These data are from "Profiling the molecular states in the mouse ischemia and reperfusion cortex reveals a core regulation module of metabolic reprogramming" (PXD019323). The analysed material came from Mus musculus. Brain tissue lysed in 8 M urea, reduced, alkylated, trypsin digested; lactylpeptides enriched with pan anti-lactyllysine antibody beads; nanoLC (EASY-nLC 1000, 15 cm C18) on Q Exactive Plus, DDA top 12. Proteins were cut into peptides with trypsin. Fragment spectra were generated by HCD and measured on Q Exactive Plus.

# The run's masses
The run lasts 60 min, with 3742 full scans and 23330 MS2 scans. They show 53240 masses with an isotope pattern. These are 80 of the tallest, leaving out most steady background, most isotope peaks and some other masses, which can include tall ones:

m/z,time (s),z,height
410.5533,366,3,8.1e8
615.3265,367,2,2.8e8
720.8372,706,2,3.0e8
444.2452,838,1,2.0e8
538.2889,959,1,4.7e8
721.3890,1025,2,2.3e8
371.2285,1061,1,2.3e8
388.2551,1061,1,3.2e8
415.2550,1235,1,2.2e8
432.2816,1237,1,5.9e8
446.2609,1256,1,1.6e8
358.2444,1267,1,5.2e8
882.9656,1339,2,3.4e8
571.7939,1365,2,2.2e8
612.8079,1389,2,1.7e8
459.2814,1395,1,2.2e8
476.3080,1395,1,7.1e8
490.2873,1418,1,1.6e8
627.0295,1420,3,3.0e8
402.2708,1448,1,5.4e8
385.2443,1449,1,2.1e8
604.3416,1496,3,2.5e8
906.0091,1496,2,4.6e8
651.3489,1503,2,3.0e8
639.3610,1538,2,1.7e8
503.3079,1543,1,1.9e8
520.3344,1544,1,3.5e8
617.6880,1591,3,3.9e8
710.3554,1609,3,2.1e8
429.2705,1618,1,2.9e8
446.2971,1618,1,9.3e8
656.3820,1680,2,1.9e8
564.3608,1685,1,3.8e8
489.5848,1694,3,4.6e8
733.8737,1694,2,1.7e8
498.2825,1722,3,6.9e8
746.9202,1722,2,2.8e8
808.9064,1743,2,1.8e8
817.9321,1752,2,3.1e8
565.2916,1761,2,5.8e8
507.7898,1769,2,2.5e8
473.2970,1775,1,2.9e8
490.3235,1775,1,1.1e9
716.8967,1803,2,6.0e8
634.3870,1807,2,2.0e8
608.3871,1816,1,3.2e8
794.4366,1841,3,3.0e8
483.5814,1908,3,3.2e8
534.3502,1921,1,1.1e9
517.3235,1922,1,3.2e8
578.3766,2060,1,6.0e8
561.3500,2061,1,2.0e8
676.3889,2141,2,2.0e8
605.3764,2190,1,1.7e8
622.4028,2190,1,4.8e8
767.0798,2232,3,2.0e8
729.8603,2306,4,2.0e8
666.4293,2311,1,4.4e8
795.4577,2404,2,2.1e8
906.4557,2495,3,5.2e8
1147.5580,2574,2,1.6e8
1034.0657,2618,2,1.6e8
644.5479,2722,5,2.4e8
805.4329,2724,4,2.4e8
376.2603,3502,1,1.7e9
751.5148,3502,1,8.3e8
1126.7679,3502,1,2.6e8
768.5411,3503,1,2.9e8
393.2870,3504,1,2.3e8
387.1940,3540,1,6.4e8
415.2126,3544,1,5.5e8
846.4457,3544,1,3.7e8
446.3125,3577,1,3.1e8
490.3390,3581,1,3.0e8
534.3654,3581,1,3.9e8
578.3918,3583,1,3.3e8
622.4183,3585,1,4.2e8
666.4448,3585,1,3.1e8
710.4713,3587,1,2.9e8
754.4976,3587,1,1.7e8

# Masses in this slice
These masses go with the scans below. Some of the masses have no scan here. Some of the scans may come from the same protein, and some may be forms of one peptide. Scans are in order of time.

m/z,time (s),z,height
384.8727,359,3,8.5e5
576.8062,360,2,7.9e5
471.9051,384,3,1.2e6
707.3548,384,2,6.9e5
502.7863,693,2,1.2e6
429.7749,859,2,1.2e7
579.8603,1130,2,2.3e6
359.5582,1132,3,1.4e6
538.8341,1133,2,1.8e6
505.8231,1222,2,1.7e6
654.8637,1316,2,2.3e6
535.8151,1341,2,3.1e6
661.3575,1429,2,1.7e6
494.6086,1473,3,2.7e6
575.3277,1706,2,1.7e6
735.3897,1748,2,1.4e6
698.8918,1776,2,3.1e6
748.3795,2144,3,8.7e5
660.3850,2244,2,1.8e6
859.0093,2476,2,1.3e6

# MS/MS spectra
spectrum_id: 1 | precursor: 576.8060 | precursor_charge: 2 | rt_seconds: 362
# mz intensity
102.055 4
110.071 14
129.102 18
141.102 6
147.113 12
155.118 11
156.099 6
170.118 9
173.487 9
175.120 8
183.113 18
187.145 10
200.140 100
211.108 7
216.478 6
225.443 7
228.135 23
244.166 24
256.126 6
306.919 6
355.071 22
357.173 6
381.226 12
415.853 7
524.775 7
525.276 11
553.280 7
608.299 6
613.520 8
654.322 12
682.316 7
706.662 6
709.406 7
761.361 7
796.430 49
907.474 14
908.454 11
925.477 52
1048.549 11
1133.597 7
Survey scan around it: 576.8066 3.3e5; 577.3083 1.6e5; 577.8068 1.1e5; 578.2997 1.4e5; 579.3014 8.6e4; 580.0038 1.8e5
Suggested sequence: NLESK[hydroxyisobutyryl]NHPK
Certainty: 90%
Protein: Plexin-A4 (Plxna4, Q80UG2) (or a close relative)
Ion assignments: imm. E (102.055) | imm. H (110.071) | y1-H2O+ (129.102) | y1+ (147.113) | a2+ (200.140) | b2-NH3+ (211.108) | b2+ (228.135) | y2+ (244.166) | b3+ (357.173) | y3+ (381.226) | y5+ (709.406) | y6+ (796.430) | y7-H2O+ (907.474) | y7-NH3+ (908.454) | y7+ (925.477)

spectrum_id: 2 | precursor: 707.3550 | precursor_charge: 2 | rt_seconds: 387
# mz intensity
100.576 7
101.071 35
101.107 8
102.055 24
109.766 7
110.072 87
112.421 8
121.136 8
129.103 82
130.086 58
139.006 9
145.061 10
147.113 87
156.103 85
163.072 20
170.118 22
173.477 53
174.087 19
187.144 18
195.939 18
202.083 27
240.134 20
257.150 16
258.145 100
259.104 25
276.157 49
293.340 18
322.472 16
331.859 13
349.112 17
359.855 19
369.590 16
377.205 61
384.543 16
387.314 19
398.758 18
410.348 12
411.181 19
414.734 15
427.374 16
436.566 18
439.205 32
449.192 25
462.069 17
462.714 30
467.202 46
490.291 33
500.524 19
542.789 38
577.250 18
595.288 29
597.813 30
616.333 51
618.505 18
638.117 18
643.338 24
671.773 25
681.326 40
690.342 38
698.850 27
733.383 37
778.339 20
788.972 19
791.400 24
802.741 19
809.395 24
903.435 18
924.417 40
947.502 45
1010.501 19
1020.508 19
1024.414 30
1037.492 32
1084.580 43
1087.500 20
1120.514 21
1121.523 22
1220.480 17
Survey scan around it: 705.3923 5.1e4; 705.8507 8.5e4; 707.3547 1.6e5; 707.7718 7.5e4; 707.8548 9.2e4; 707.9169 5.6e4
Suggested sequence: NSQHK[hydroxyisobutyryl]QDLTEK
Certainty: 90%
Protein: Cytoskeleton-associated protein 4 (Ckap4, Q8BMK4)
Ion assignments: imm. Q (101.071) | imm. K (101.107) | imm. E (102.055) | imm. H (110.072) | y1-H2O+ (129.103) | y1-NH3+ (130.086) | y1+ (147.113) | a2+ (174.087) | b2+ (202.083) | y2-H2O+ (258.145) | y2+ (276.157) | y3+ (377.205) | a4+ (439.205) | b4-H2O+ (449.192) | b7++ (462.714) | b4+ (467.202) | y4+ (490.291) | y8++ (542.789) | int. HK[hydroxyisobutyryl]QD (595.288) | y9-H2O++ (597.813) | b5+ (681.326) | parent-NH3++ (698.850) | y6+ (733.383) | b6+ (809.395) | b7+ (924.417) | y7+ (947.502) | b8+ (1037.492) | y8+ (1084.580) | b9-NH3+ (1121.523)

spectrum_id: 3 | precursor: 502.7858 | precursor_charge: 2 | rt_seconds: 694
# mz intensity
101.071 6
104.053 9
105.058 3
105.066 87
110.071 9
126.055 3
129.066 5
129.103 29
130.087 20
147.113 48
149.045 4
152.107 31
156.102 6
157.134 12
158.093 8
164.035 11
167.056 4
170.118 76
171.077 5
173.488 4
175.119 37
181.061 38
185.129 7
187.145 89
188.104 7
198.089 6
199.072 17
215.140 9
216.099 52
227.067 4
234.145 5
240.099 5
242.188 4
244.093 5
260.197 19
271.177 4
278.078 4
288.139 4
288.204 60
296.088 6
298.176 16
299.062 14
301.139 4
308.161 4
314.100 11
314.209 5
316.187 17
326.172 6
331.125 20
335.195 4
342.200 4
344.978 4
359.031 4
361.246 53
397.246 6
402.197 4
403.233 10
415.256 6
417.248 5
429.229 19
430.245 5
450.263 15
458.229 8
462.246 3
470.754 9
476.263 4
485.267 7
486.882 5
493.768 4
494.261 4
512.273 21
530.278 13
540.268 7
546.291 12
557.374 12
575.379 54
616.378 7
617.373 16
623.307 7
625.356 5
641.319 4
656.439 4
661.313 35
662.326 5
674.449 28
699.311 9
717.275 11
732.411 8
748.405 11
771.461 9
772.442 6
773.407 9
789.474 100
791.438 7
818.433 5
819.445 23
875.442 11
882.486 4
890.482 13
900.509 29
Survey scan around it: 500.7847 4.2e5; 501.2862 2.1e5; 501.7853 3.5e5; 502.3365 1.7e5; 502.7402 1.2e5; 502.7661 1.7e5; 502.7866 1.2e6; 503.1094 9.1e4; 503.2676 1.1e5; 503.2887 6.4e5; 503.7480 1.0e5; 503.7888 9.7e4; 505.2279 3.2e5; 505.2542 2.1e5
Suggested sequence: SQDVK[hydroxyisobutyryl]TLK
Certainty: 90%
Protein: Cytoskeleton-associated protein 4 (Ckap4, Q8BMK4)
Ion assignments: imm. Q (101.071) | y1-H2O+ (129.103) | y1-NH3+ (130.087) | y1+ (147.113) | a2+ (188.104) | b2-H2O+ (198.089) | b2-NH3+ (199.072) | b2+ (216.099) | y2-H2O+ (242.188) | y2+ (260.197) | b3-NH3+ (314.100) | b3+ (331.125) | y3+ (361.246) | int. VK[hydroxyisobutyryl]T-H2O (397.246) | int. VK[hydroxyisobutyryl]T (415.256) | y7-H2O++ (450.263) | y4+ (575.379) | y5-H2O+ (656.439) | y5+ (674.449) | y6-H2O+ (771.461) | y6-NH3+ (772.442) | y6+ (789.474) | y7-NH3+ (900.509)

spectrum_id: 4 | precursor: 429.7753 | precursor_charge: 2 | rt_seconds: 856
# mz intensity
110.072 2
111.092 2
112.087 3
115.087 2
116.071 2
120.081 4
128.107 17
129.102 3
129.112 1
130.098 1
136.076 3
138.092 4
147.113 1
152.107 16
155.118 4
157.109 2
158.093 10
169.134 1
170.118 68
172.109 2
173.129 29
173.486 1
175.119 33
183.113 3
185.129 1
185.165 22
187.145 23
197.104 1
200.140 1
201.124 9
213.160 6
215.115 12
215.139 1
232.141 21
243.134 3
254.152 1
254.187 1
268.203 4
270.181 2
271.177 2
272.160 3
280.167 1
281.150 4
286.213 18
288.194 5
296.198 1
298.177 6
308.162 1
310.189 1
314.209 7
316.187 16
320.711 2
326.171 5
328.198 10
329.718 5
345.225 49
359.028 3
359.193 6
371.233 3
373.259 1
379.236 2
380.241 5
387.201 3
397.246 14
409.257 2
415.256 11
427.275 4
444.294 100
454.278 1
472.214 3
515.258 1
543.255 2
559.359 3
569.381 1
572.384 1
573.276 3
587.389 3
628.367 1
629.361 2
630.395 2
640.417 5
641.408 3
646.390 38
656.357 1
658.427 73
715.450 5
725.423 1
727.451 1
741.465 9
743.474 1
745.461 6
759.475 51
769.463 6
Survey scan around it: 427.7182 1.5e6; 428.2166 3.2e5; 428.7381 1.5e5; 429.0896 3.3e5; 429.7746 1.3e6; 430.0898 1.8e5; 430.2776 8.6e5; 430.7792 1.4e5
Suggested sequence: VTK[hydroxyisobutyryl]VLGR
Certainty: 90%
Protein: Small ribosomal subunit protein eS28 (Rps28, P62858)
Ion assignments: imm. R-NH3 (112.087) | imm. R (129.112) | y1-H2O+ (157.109) | y1-NH3+ (158.093) | a2+ (173.129) | y1+ (175.119) | b2-H2O+ (183.113) | int. VL-CO (185.165) | b2+ (201.124) | int. VL (213.160) | y2-NH3+ (215.115) | y2+ (232.141) | int. VLG (270.181) | int. TK[hydroxyisobutyryl]-CO (288.194) | int. TK[hydroxyisobutyryl]-H2O (298.177) | b5++ (314.209) | int. TK[hydroxyisobutyryl] (316.187) | y3-NH3+ (328.198) | y5++ (329.718) | y3+ (345.225) | y6-H2O++ (371.233) | y6++ (380.241) | b3-H2O+ (397.246) | b3+ (415.256) | y4+ (444.294) | y5+ (658.427) | y6-H2O+ (741.465) | y6+ (759.475)

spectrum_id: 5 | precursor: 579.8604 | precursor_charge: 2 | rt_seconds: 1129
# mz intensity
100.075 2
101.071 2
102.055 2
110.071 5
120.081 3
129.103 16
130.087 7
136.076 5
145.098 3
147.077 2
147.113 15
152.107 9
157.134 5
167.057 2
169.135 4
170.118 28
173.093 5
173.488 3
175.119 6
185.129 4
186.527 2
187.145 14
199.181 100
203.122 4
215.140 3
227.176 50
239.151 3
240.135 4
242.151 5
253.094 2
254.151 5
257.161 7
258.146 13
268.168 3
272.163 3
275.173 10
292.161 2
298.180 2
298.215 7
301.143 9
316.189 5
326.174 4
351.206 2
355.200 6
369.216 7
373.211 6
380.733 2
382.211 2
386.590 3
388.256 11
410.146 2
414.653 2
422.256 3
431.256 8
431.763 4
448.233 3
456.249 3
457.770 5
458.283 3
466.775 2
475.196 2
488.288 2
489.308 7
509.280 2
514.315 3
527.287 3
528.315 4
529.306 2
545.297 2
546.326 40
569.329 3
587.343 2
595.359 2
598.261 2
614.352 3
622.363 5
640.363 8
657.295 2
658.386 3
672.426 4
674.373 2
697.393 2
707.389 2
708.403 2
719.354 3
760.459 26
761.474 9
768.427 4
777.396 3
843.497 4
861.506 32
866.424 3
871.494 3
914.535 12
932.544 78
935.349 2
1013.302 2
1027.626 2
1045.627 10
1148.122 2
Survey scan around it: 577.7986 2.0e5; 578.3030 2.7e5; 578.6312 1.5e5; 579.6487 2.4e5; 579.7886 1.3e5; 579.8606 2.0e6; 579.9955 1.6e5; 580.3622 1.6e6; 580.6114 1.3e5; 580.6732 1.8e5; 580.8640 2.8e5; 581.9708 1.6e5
Suggested sequence: LLATK[hydroxyisobutyryl]GTLQK
Certainty: 90%
Protein: Plexin-A4 (Plxna4, Q80UG2) (or a close relative)
Ion assignments: imm. Q (101.071) | y1-H2O+ (129.103) | y1-NH3+ (130.087) | int. AT-CO (145.098) | y1+ (147.113) | int. LA-CO (157.134) | int. AT (173.093) | int. LA (185.129) | int. TL-CO (187.145) | a2+ (199.181) | int. TL (215.140) | b2+ (227.176) | int. LQ (242.151) | y2-H2O+ (257.161) | y2-NH3+ (258.146) | int. K[hydroxyisobutyryl]G (272.163) | y2+ (275.173) | int. TK[hydroxyisobutyryl]-H2O (298.180) | b3+ (298.215) | int. TK[hydroxyisobutyryl] (316.189) | int. TK[hydroxyisobutyryl]G-H2O (355.200) | int. TK[hydroxyisobutyryl]G (373.211) | y6++ (380.733) | y3+ (388.256) | y7-H2O++ (422.256) | y7++ (431.256) | y8-H2O++ (457.770) | y8++ (466.775) | y4+ (489.308) | y9-H2O++ (514.315) | y5-H2O+ (528.315) | y5+ (546.326) | y6+ (760.459) | y7-H2O+ (843.497) | y7+ (861.506) | y8-H2O+ (914.535) | y8+ (932.544) | y9-H2O+ (1027.626) | y9+ (1045.627)

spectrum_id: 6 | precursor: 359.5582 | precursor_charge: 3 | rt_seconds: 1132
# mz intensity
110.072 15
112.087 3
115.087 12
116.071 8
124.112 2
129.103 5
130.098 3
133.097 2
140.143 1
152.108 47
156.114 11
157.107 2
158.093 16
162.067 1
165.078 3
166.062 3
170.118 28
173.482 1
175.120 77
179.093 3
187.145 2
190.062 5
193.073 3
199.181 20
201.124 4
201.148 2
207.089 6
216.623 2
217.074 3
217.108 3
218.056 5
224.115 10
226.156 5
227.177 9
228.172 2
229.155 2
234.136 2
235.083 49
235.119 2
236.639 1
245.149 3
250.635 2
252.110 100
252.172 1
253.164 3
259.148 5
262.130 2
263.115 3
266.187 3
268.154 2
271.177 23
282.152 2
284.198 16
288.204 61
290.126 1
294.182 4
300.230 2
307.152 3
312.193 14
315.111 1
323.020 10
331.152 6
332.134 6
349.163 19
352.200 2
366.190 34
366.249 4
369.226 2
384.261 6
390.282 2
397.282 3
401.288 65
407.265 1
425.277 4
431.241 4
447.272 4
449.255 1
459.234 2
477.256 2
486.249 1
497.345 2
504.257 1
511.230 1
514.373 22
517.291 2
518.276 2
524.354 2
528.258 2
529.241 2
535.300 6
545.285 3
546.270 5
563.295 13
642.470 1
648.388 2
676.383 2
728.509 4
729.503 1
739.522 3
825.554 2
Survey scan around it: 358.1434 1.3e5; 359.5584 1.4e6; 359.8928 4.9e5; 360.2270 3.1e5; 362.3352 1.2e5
Suggested sequence: NHPK[hydroxyisobutyryl]LLLR
Certainty: 90%
Protein: Plexin-A4 (Plxna4, Q80UG2) (or a close relative)
Ion assignments: imm. H (110.072) | imm. R-NH3 (112.087) | y1-H2O+ (157.107) | y1-NH3+ (158.093) | y1+ (175.120) | int. LL-CO (199.181) | y3++ (201.148) | a2+ (224.115) | int. LL (227.177) | b2-NH3+ (235.083) | int. HP (235.119) | b2+ (252.110) | y2-NH3+ (271.177) | b4++ (282.152) | int. PK[hydroxyisobutyryl]-CO (284.198) | y2+ (288.204) | int. PK[hydroxyisobutyryl] (312.193) | b3-H2O+ (331.152) | b3-NH3+ (332.134) | b3+ (349.163) | y3-NH3+ (384.261) | y3+ (401.288) | int. PK[hydroxyisobutyryl]L (425.277) | int. HPK[hydroxyisobutyryl] (449.255) | y4-NH3+ (497.345) | y4+ (514.373) | a4+ (535.300) | b4-H2O+ (545.285) | b4-NH3+ (546.270) | b4+ (563.295) | a5+ (648.388) | b5+ (676.383) | y5+ (728.509) | y6+ (825.554)

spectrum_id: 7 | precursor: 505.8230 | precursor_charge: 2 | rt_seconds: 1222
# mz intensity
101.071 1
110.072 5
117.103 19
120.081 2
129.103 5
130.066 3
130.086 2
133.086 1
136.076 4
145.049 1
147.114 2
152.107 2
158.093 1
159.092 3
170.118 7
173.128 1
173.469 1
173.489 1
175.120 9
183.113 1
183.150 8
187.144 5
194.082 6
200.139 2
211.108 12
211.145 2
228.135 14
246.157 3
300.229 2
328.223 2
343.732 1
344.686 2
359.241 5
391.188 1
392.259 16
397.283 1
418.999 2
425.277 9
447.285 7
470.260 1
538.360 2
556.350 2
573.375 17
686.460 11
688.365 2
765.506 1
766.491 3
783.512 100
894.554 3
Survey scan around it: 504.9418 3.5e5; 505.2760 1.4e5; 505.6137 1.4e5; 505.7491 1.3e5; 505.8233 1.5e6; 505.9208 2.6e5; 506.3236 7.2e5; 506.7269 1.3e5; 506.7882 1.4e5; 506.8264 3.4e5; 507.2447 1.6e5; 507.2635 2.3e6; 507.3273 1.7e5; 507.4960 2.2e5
Suggested sequence: VQPIK[hydroxyisobutyryl]LAR
Certainty: 90%
Protein: Small ribosomal subunit protein eS28 (Rps28, P62858)
Ion assignments: imm. Q (101.071) | y1-NH3+ (158.093) | y1+ (175.120) | int. PI-CO (183.150) | a2+ (200.139) | b2-NH3+ (211.108) | int. PI (211.145) | b2+ (228.135) | y2+ (246.157) | int. IK[hydroxyisobutyryl]-CO (300.229) | int. IK[hydroxyisobutyryl] (328.223) | y5++ (343.732) | y3+ (359.241) | y6++ (392.259) | int. PIK[hydroxyisobutyryl] (425.277) | int. PIK[hydroxyisobutyryl]L (538.360) | y4-NH3+ (556.350) | y4+ (573.375) | y5+ (686.460) | y6-NH3+ (766.491) | y6+ (783.512)

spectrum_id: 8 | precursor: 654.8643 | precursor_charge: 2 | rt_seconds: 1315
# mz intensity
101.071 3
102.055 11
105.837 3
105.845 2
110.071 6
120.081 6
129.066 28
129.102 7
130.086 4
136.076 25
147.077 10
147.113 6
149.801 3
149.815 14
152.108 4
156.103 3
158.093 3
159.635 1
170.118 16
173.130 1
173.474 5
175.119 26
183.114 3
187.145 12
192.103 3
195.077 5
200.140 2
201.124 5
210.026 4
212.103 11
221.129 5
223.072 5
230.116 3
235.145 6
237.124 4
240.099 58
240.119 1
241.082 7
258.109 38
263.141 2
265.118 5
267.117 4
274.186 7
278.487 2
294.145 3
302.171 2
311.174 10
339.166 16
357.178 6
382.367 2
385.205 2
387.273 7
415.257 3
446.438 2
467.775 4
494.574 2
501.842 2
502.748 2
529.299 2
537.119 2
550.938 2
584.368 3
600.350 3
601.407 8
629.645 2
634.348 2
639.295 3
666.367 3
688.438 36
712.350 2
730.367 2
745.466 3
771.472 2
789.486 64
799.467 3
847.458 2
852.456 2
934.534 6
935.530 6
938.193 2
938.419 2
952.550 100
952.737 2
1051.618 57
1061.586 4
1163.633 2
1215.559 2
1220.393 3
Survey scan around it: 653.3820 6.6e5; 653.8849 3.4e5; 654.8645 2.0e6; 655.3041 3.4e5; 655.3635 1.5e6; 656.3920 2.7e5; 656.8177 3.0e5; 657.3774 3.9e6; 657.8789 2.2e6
Suggested sequence: EQVYTSK[hydroxyisobutyryl]LVR
Certainty: 90%
Protein: Plexin-A4 (Plxna4, Q80UG2)
Ion assignments: imm. Q (101.071) | a1+ (102.055) | imm. Y (136.076) | y1-NH3+ (158.093) | y1+ (175.119) | a2+ (230.116) | int. VY-CO (235.145) | int. YT-CO (237.124) | b2-H2O+ (240.099) | b2-NH3+ (241.082) | b2+ (258.109) | int. VY (263.141) | int. YT (265.118) | y2+ (274.186) | int. SK[hydroxyisobutyryl] (302.171) | b3-H2O+ (339.166) | b3+ (357.178) | y3+ (387.273) | int. SK[hydroxyisobutyryl]L (415.257) | y7-H2O++ (467.775) | y4+ (601.407) | y5+ (688.438) | y6-H2O+ (771.472) | y6+ (789.486) | y7-H2O+ (934.534) | y7-NH3+ (935.530) | y7+ (952.550) | y8+ (1051.618)

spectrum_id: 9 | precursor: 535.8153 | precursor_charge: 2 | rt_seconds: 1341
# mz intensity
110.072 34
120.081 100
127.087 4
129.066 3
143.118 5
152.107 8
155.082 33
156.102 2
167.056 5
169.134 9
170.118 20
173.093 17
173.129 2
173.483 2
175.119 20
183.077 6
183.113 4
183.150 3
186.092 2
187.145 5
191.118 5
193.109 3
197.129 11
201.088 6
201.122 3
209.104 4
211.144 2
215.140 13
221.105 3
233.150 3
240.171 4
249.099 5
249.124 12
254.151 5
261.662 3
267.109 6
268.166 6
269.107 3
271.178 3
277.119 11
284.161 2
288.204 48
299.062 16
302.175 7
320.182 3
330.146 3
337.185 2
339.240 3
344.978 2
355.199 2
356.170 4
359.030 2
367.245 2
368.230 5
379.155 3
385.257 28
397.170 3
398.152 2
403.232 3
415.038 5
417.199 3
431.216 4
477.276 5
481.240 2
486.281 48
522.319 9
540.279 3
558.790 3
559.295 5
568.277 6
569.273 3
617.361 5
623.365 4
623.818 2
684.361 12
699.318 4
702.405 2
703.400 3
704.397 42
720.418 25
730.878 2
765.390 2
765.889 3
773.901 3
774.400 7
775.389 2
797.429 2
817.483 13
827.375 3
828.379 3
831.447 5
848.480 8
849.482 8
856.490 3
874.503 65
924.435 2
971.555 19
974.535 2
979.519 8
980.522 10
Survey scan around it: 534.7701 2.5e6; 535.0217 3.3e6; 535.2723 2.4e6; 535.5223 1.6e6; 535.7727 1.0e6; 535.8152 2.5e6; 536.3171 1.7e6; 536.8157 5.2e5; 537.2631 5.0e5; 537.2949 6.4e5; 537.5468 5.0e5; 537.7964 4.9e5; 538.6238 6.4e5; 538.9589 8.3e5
Suggested sequence: VPGISK[hydroxyisobutyryl]DLR
Certainty: 90%
Protein: Vacuolar protein sorting-associated protein 45 (Vps45, P97390)
Ion assignments: a2+ (169.134) | y1+ (175.119) | b2+ (197.129) | b3+ (254.151) | int. PGI (268.166) | y2-NH3+ (271.178) | y2+ (288.204) | int. PGIS (355.199) | y3+ (403.232) | int. SK[hydroxyisobutyryl]D (417.199) | y8-H2O++ (477.276) | y8++ (486.281) | y4+ (617.361) | int. PGISK[hydroxyisobutyryl]D (684.361) | y5+ (704.397) | y6+ (817.483) | y7-H2O+ (856.490) | y7+ (874.503) | y8+ (971.555)

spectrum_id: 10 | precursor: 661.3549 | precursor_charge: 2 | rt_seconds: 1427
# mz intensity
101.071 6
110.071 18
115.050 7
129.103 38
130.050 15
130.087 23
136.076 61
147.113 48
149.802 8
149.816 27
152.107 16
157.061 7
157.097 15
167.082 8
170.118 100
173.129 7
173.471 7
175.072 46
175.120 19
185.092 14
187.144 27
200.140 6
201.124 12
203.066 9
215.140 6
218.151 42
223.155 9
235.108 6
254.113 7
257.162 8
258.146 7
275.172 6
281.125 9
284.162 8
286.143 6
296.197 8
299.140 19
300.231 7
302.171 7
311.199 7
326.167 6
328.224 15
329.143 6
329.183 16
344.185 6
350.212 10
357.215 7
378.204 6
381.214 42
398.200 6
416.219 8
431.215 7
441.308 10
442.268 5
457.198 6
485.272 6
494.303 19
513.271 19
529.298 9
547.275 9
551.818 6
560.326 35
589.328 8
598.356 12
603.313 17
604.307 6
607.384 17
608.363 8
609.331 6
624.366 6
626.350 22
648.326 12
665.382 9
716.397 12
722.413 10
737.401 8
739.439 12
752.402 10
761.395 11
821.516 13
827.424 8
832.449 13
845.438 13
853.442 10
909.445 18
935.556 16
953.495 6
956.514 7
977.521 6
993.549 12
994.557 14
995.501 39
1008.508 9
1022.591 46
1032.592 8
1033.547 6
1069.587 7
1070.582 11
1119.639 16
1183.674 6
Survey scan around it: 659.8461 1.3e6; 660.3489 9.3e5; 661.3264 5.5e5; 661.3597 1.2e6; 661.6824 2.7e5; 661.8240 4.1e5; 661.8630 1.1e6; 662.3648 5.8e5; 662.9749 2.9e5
Suggested sequence: DSPSNK[hydroxyisobutyryl]LLYAK
Certainty: 90%
Protein: Plexin-A4 (Plxna4, Q80UG2) (or a close relative)
Ion assignments: y1-H2O+ (129.103) | y1-NH3+ (130.087) | imm. Y (136.076) | y1+ (147.113) | a2+ (175.072) | y2-H2O+ (200.140) | y2-NH3+ (201.124) | b2+ (203.066) | y2+ (218.151) | y3+ (381.214) | int. K[hydroxyisobutyryl]LL (441.308) | int. NK[hydroxyisobutyryl]L (442.268) | y4+ (494.303) | int. PSNK[hydroxyisobutyryl] (513.271) | int. SNK[hydroxyisobutyryl]L (529.298) | y9-NH3++ (551.818) | y9++ (560.326) | y5+ (607.384) | int. PSNK[hydroxyisobutyryl]L (626.350) | int. PSNK[hydroxyisobutyryl]LL (739.439) | y6+ (821.516) | y7+ (935.556) | y8+ (1022.591) | y9+ (1119.639)

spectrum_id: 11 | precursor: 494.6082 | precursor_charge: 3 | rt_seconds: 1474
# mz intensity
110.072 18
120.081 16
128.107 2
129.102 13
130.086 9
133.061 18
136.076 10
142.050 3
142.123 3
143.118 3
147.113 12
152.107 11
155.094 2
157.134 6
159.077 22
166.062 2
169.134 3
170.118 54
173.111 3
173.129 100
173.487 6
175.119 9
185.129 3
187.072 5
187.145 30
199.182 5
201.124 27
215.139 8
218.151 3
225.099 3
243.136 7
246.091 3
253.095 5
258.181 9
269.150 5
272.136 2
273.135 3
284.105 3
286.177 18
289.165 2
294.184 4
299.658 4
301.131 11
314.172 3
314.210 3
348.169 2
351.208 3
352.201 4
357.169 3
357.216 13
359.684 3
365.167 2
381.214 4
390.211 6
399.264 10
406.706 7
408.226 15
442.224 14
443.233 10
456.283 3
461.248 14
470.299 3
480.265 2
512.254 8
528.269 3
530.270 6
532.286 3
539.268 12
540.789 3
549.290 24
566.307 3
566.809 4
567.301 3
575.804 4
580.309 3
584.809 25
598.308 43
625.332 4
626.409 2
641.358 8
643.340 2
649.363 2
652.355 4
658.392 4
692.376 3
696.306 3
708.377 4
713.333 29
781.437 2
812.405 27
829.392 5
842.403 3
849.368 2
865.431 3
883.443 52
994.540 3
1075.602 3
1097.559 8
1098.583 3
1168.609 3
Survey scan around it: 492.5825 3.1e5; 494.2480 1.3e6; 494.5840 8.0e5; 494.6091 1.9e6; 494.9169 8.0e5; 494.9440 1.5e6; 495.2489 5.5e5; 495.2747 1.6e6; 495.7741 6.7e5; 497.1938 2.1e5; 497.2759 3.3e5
Suggested sequence: SLIAK[hydroxyisobutyryl]AVDHATNR
Certainty: 90%
Protein: Very long-chain specific acyl-CoA dehydrogenase, mitochondrial (Acadvl, P50544)
Ion assignments: imm. H (110.072) | int. IA-CO (157.134) | a2+ (173.129) | y1+ (175.119) | int. IA (185.129) | b2+ (201.124) | int. DH-CO (225.099) | int. DH (253.095) | int. AK[hydroxyisobutyryl]-CO (258.181) | y2-NH3+ (272.136) | int. AK[hydroxyisobutyryl] (286.177) | y2+ (289.165) | y5++ (299.658) | b3+ (314.210) | y6-H2O++ (348.169) | y6++ (357.169) | int. AK[hydroxyisobutyryl]A (357.216) | y3+ (390.211) | int. IAK[hydroxyisobutyryl] (399.264) | y7++ (406.706) | y8++ (442.224) | y4-H2O+ (443.233) | int. AK[hydroxyisobutyryl]AV (456.283) | y4+ (461.248) | int. IAK[hydroxyisobutyryl]A (470.299) | y9++ (549.290) | y10-H2O++ (575.804) | y10++ (584.809) | y5+ (598.308) | y6-NH3+ (696.306) | y6+ (713.333) | y7+ (812.405) | y8-H2O+ (865.431) | y8+ (883.443) | y10+ (1168.609)

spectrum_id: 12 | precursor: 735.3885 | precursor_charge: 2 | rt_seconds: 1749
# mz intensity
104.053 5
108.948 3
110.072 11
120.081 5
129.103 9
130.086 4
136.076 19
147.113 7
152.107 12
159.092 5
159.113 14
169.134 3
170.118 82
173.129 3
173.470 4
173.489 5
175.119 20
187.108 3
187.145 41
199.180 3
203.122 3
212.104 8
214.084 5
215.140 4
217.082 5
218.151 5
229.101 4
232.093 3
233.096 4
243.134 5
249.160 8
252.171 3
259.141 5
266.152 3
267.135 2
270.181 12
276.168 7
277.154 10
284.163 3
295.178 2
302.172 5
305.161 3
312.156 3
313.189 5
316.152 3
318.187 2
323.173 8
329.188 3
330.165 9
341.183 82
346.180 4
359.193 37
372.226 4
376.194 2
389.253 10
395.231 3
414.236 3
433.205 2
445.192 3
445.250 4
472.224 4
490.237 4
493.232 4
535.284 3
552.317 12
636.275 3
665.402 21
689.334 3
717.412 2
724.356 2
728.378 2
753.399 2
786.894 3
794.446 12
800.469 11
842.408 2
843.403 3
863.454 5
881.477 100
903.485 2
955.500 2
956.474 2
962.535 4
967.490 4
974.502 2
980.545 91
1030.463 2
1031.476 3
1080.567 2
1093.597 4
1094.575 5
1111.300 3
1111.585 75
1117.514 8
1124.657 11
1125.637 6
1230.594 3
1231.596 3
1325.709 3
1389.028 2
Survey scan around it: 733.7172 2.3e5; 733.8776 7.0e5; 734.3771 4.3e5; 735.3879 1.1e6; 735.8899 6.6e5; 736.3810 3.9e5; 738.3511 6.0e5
Suggested sequence: GSK[hydroxyisobutyryl]MVSEIYLTR
Certainty: 90%
Protein: Plexin-A4 (Plxna4, Q80UG2) (or a close relative)
Ion assignments: imm. M (104.053) | imm. Y (136.076) | int. VS-CO (159.113) | y1+ (175.119) | int. VS (187.108) | int. LT-CO (187.145) | int. LT (215.140) | int. SE (217.082) | int. EI (243.134) | int. IY-CO (249.160) | y2-NH3+ (259.141) | y2+ (276.168) | int. IY (277.154) | int. SK[hydroxyisobutyryl]-H2O (284.163) | int. SK[hydroxyisobutyryl] (302.172) | int. SEI-H2O (312.156) | int. VSE (316.152) | int. K[hydroxyisobutyryl]M-CO (318.187) | int. SEI (330.165) | b3-H2O+ (341.183) | int. K[hydroxyisobutyryl]M (346.180) | b3+ (359.193) | y3-NH3+ (372.226) | y3+ (389.253) | int. K[hydroxyisobutyryl]MV (445.250) | b4-H2O+ (472.224) | b4+ (490.237) | int. SEIY (493.232) | y4-NH3+ (535.284) | y4+ (552.317) | y5+ (665.402) | y6+ (794.446) | y7+ (881.477) | y8-H2O+ (962.535) | y8+ (980.545) | y9+ (1111.585) | y10+ (1325.709)

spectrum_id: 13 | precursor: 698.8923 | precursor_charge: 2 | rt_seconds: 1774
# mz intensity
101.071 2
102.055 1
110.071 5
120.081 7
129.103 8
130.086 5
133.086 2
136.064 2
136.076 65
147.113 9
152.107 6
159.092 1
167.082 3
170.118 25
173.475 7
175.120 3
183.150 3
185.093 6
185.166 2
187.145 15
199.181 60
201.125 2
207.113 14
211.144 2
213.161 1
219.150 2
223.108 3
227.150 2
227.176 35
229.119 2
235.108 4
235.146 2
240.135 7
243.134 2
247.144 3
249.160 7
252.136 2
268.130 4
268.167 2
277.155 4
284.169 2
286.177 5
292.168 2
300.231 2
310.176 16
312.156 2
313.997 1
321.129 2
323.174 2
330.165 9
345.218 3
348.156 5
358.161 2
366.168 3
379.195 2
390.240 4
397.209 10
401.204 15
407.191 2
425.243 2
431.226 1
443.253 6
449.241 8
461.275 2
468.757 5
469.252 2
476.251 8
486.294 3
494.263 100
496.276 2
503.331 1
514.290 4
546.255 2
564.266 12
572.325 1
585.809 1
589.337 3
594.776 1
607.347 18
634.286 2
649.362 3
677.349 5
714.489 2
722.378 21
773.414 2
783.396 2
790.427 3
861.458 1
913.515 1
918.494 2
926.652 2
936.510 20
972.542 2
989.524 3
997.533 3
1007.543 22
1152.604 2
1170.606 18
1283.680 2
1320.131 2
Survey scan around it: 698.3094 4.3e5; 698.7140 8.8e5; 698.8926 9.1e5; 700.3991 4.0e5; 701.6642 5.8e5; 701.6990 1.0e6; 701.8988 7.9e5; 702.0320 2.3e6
Suggested sequence: LLYAK[hydroxyisobutyryl]DIPSYK
Certainty: 90%
Protein: Plexin-A4 (Plxna4, Q80UG2) (or a close relative)
Ion assignments: y1-H2O+ (129.103) | y1-NH3+ (130.086) | imm. Y (136.076) | y1+ (147.113) | int. PS-H2O (167.082) | int. IP-CO (183.150) | int. PS (185.093) | a2+ (199.181) | int. DI-CO (201.125) | int. YA-CO (207.113) | int. IP (211.144) | b2+ (227.176) | int. DI (229.119) | int. YA (235.108) | int. LY-CO (249.160) | int. LY (277.155) | int. AK[hydroxyisobutyryl] (286.177) | y2-H2O+ (292.168) | y2+ (310.176) | int. K[hydroxyisobutyryl]D (330.165) | int. PSY (348.156) | y3-H2O+ (379.195) | b3+ (390.240) | y3+ (397.209) | int. AK[hydroxyisobutyryl]D (401.204) | int. K[hydroxyisobutyryl]DI (443.253) | int. YAK[hydroxyisobutyryl] (449.241) | b4+ (461.275) | y7++ (468.757) | y4-H2O+ (476.251) | y4+ (494.263) | int. AK[hydroxyisobutyryl]DI (514.290) | int. YAK[hydroxyisobutyryl]D (564.266) | y9++ (585.809) | y5-H2O+ (589.337) | y5+ (607.347) | y6+ (722.378) | b6-NH3+ (773.414) | y7-H2O+ (918.494) | y7+ (936.510) | y8-H2O+ (989.524) | y8+ (1007.543) | y9-H2O+ (1152.604) | y9+ (1170.606)

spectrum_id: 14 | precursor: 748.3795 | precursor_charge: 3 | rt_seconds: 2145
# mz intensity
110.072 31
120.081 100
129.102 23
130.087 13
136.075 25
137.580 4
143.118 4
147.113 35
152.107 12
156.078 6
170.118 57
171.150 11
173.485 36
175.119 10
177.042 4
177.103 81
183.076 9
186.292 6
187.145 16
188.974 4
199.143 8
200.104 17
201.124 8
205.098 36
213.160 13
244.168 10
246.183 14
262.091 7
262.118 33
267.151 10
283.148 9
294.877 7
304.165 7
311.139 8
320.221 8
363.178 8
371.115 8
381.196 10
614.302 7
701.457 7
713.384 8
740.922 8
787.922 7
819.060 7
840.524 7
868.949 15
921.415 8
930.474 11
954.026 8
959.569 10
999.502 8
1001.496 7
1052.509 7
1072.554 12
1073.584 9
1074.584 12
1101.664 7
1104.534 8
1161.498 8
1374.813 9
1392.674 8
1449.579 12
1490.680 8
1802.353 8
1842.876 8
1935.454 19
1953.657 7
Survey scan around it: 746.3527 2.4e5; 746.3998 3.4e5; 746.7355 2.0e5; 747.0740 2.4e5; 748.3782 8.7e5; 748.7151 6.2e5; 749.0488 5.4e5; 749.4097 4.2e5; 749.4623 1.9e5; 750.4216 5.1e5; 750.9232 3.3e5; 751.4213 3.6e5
Suggested sequence: GFGFVYFQSHDAADK[hydroxyisobutyryl]AAVVK
Certainty: 35%
Protein: Heterogeneous nuclear ribonucleoprotein A0 (Hnrnpa0, Q9CX86), if the peptide is right
Ion assignments: imm. H (110.072) | imm. F (120.081) | y1-H2O+ (129.102) | y1-NH3+ (130.087) | imm. Y (136.075) | y1+ (147.113) | int. VV-CO (171.150) | a2+ (177.103) | int. VV (199.143) | b2+ (205.098) | y5++ (244.168) | y2+ (246.183) | b3+ (262.118) | int. GFV (304.165) | int. YF (311.139) | y6+ (701.457) | y13++ (713.384) | y10+ (1073.584) | y10+ isotope (1074.584)

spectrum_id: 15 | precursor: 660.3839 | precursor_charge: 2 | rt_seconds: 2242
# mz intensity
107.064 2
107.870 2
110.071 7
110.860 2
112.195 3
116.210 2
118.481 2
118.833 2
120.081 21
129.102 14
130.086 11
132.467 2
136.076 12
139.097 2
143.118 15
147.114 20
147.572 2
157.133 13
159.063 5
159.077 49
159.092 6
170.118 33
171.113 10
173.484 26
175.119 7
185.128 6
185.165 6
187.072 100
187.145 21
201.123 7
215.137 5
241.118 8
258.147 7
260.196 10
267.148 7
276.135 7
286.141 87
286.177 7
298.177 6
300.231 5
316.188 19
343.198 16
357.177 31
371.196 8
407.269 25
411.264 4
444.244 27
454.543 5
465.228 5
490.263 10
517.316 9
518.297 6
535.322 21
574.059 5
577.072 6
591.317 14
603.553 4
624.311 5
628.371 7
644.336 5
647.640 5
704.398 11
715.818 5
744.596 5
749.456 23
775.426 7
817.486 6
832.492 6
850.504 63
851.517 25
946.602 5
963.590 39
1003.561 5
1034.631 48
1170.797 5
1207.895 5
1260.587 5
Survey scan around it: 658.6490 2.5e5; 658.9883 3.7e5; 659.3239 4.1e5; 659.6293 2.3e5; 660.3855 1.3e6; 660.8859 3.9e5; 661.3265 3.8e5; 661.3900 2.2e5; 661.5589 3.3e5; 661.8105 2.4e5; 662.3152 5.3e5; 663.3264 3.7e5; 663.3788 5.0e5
Suggested sequence: DAVAITK[hydroxyisobutyryl]QFLK
Certainty: 90%
Protein: Vacuolar protein sorting-associated protein 45 (Vps45, P97390)
Ion assignments: imm. F (120.081) | y1-H2O+ (129.102) | y1-NH3+ (130.086) | int. AV-CO (143.118) | y1+ (147.114) | int. AI-CO (157.133) | a2+ (159.077) | int. AV (171.113) | int. AI (185.128) | b2+ (187.072) | int. IT-CO (187.145) | int. IT (215.137) | a3+ (258.147) | y2+ (260.196) | int. QF (276.135) | b3+ (286.141) | int. AIT (286.177) | int. TK[hydroxyisobutyryl]-H2O (298.177) | int. TK[hydroxyisobutyryl] (316.188) | int. K[hydroxyisobutyryl]Q (343.198) | b4+ (357.177) | y3+ (407.269) | int. TK[hydroxyisobutyryl]Q (444.244) | y4-H2O+ (517.316) | y4-NH3+ (518.297) | y4+ (535.322) | int. TK[hydroxyisobutyryl]QF (591.317) | y5+ (749.456) | y6-H2O+ (832.492) | y6+ (850.504) | y7+ (963.590) | y8+ (1034.631)

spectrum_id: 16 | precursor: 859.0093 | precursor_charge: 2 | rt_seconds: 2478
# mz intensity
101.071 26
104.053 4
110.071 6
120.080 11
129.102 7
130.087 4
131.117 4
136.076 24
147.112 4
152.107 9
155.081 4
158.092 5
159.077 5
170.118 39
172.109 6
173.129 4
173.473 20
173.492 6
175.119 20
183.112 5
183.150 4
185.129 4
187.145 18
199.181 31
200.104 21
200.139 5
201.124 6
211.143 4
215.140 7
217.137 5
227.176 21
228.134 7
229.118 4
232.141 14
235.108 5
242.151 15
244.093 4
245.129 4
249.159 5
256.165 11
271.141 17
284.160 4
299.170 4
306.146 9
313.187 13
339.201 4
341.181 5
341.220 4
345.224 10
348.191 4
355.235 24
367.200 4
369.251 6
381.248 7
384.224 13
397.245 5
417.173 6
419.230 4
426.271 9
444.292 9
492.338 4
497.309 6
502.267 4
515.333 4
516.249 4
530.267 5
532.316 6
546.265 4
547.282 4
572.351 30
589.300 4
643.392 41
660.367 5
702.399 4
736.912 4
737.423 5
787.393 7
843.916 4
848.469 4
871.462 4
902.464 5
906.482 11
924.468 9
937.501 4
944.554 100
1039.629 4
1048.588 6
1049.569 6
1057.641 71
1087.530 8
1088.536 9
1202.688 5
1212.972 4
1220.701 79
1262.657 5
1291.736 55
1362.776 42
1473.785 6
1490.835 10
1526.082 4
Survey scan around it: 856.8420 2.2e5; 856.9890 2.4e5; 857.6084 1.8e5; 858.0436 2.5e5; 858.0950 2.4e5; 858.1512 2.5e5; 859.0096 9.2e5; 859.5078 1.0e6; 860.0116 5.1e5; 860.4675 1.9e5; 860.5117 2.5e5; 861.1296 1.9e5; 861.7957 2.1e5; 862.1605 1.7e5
Suggested sequence: LLQAAYLSK[hydroxyisobutyryl]AGAVLGR
Certainty: 90%
Protein: Plexin-A4 (Plxna4, Q80UG2)
Ion assignments: imm. Q (101.071) | imm. Y (136.076) | y1-NH3+ (158.092) | int. QA-CO (172.109) | int. LS-CO (173.129) | y1+ (175.119) | int. LS-H2O (183.112) | a2+ (199.181) | int. QA (200.104) | int. LS (201.124) | b2+ (227.176) | int. GAV (228.134) | y2+ (232.141) | int. AY (235.108) | int. LQ (242.151) | int. QAA (271.141) | int. AGAV (299.170) | int. AAY (306.146) | int. LQA (313.187) | int. GAVL (341.220) | y3+ (345.224) | int. AYL (348.191) | b3+ (355.235) | int. LQAA (384.224) | int. AAYL (419.230) | b4+ (426.271) | y4+ (444.292) | b5+ (497.309) | y5+ (515.333) | y6+ (572.351) | y7+ (643.392) | b6+ (660.367) | y14-H2O++ (736.912) | y9+ (944.554) | y10-H2O+ (1039.629) | y10+ (1057.641) | b11+ (1202.688) | y11+ (1220.701) | y12+ (1291.736) | y13+ (1362.776) | y14+ (1490.835)

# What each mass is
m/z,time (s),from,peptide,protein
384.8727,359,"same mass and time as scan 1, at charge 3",NLESK[hydroxyisobutyryl]NHPK,Plxna4 (or a close relative)
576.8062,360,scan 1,NLESK[hydroxyisobutyryl]NHPK,Plxna4 (or a close relative)
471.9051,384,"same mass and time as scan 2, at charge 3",NSQHK[hydroxyisobutyryl]QDLTEK,Ckap4
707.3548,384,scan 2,NSQHK[hydroxyisobutyryl]QDLTEK,Ckap4
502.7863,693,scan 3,SQDVK[hydroxyisobutyryl]TLK,Ckap4
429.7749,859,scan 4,VTK[hydroxyisobutyryl]VLGR,Rps28
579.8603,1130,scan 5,LLATK[hydroxyisobutyryl]GTLQK,Plxna4 (or a close relative)
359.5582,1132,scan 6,NHPK[hydroxyisobutyryl]LLLR,Plxna4 (or a close relative)
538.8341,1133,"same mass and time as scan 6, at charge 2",NHPK[hydroxyisobutyryl]LLLR,Plxna4 (or a close relative)
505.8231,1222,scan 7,VQPIK[hydroxyisobutyryl]LAR,Rps28
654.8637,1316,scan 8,EQVYTSK[hydroxyisobutyryl]LVR,Plxna4
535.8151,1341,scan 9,VPGISK[hydroxyisobutyryl]DLR,Vps45
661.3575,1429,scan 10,DSPSNK[hydroxyisobutyryl]LLYAK,Plxna4 (or a close relative)
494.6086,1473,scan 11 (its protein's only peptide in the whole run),SLIAK[hydroxyisobutyryl]AVDHATNR,Acadvl (rests on one peptide)
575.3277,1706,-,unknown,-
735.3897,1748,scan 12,GSK[hydroxyisobutyryl]MVSEIYLTR,Plxna4 (or a close relative)
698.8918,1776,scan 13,LLYAK[hydroxyisobutyryl]DIPSYK,Plxna4 (or a close relative)
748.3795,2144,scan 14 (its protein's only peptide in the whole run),GFGFVYFQSHDAADK[hydroxyisobutyryl]AAVVK (only a guess),"Hnrnpa0, if the peptide is right (rests on one peptide)"
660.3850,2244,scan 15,DAVAITK[hydroxyisobutyryl]QFLK,Vps45
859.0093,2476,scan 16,LLQAAYLSK[hydroxyisobutyryl]AGAVLGR,Plxna4

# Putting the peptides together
- Scans 1, 5, 6, 8, 10, 12, 13 and 16: 8 peptides of Plexin-A4 (Plxna4, Q80UG2). These scans cover residues 272-281, 308-323, 1415-1427, 1668-1689 and 1791-1807 of its 1893 residues. 6 of the peptides could also come from a close relative.
- Scans 2 and 3: 2 peptides of Cytoskeleton-associated protein 4 (Ckap4, Q8BMK4). These scans cover residues 157-167 and 263-270 of its 575 residues.
- Scans 4 and 7: 2 peptides of Small ribosomal subunit protein eS28 (Rps28, P62858). These scans cover residues 6-20 of its 69 residues.
- Scans 9 and 15: 2 peptides of Vacuolar protein sorting-associated protein 45 (Vps45, P97390). These scans cover residues 252-260 and 444-454 of its 570 residues.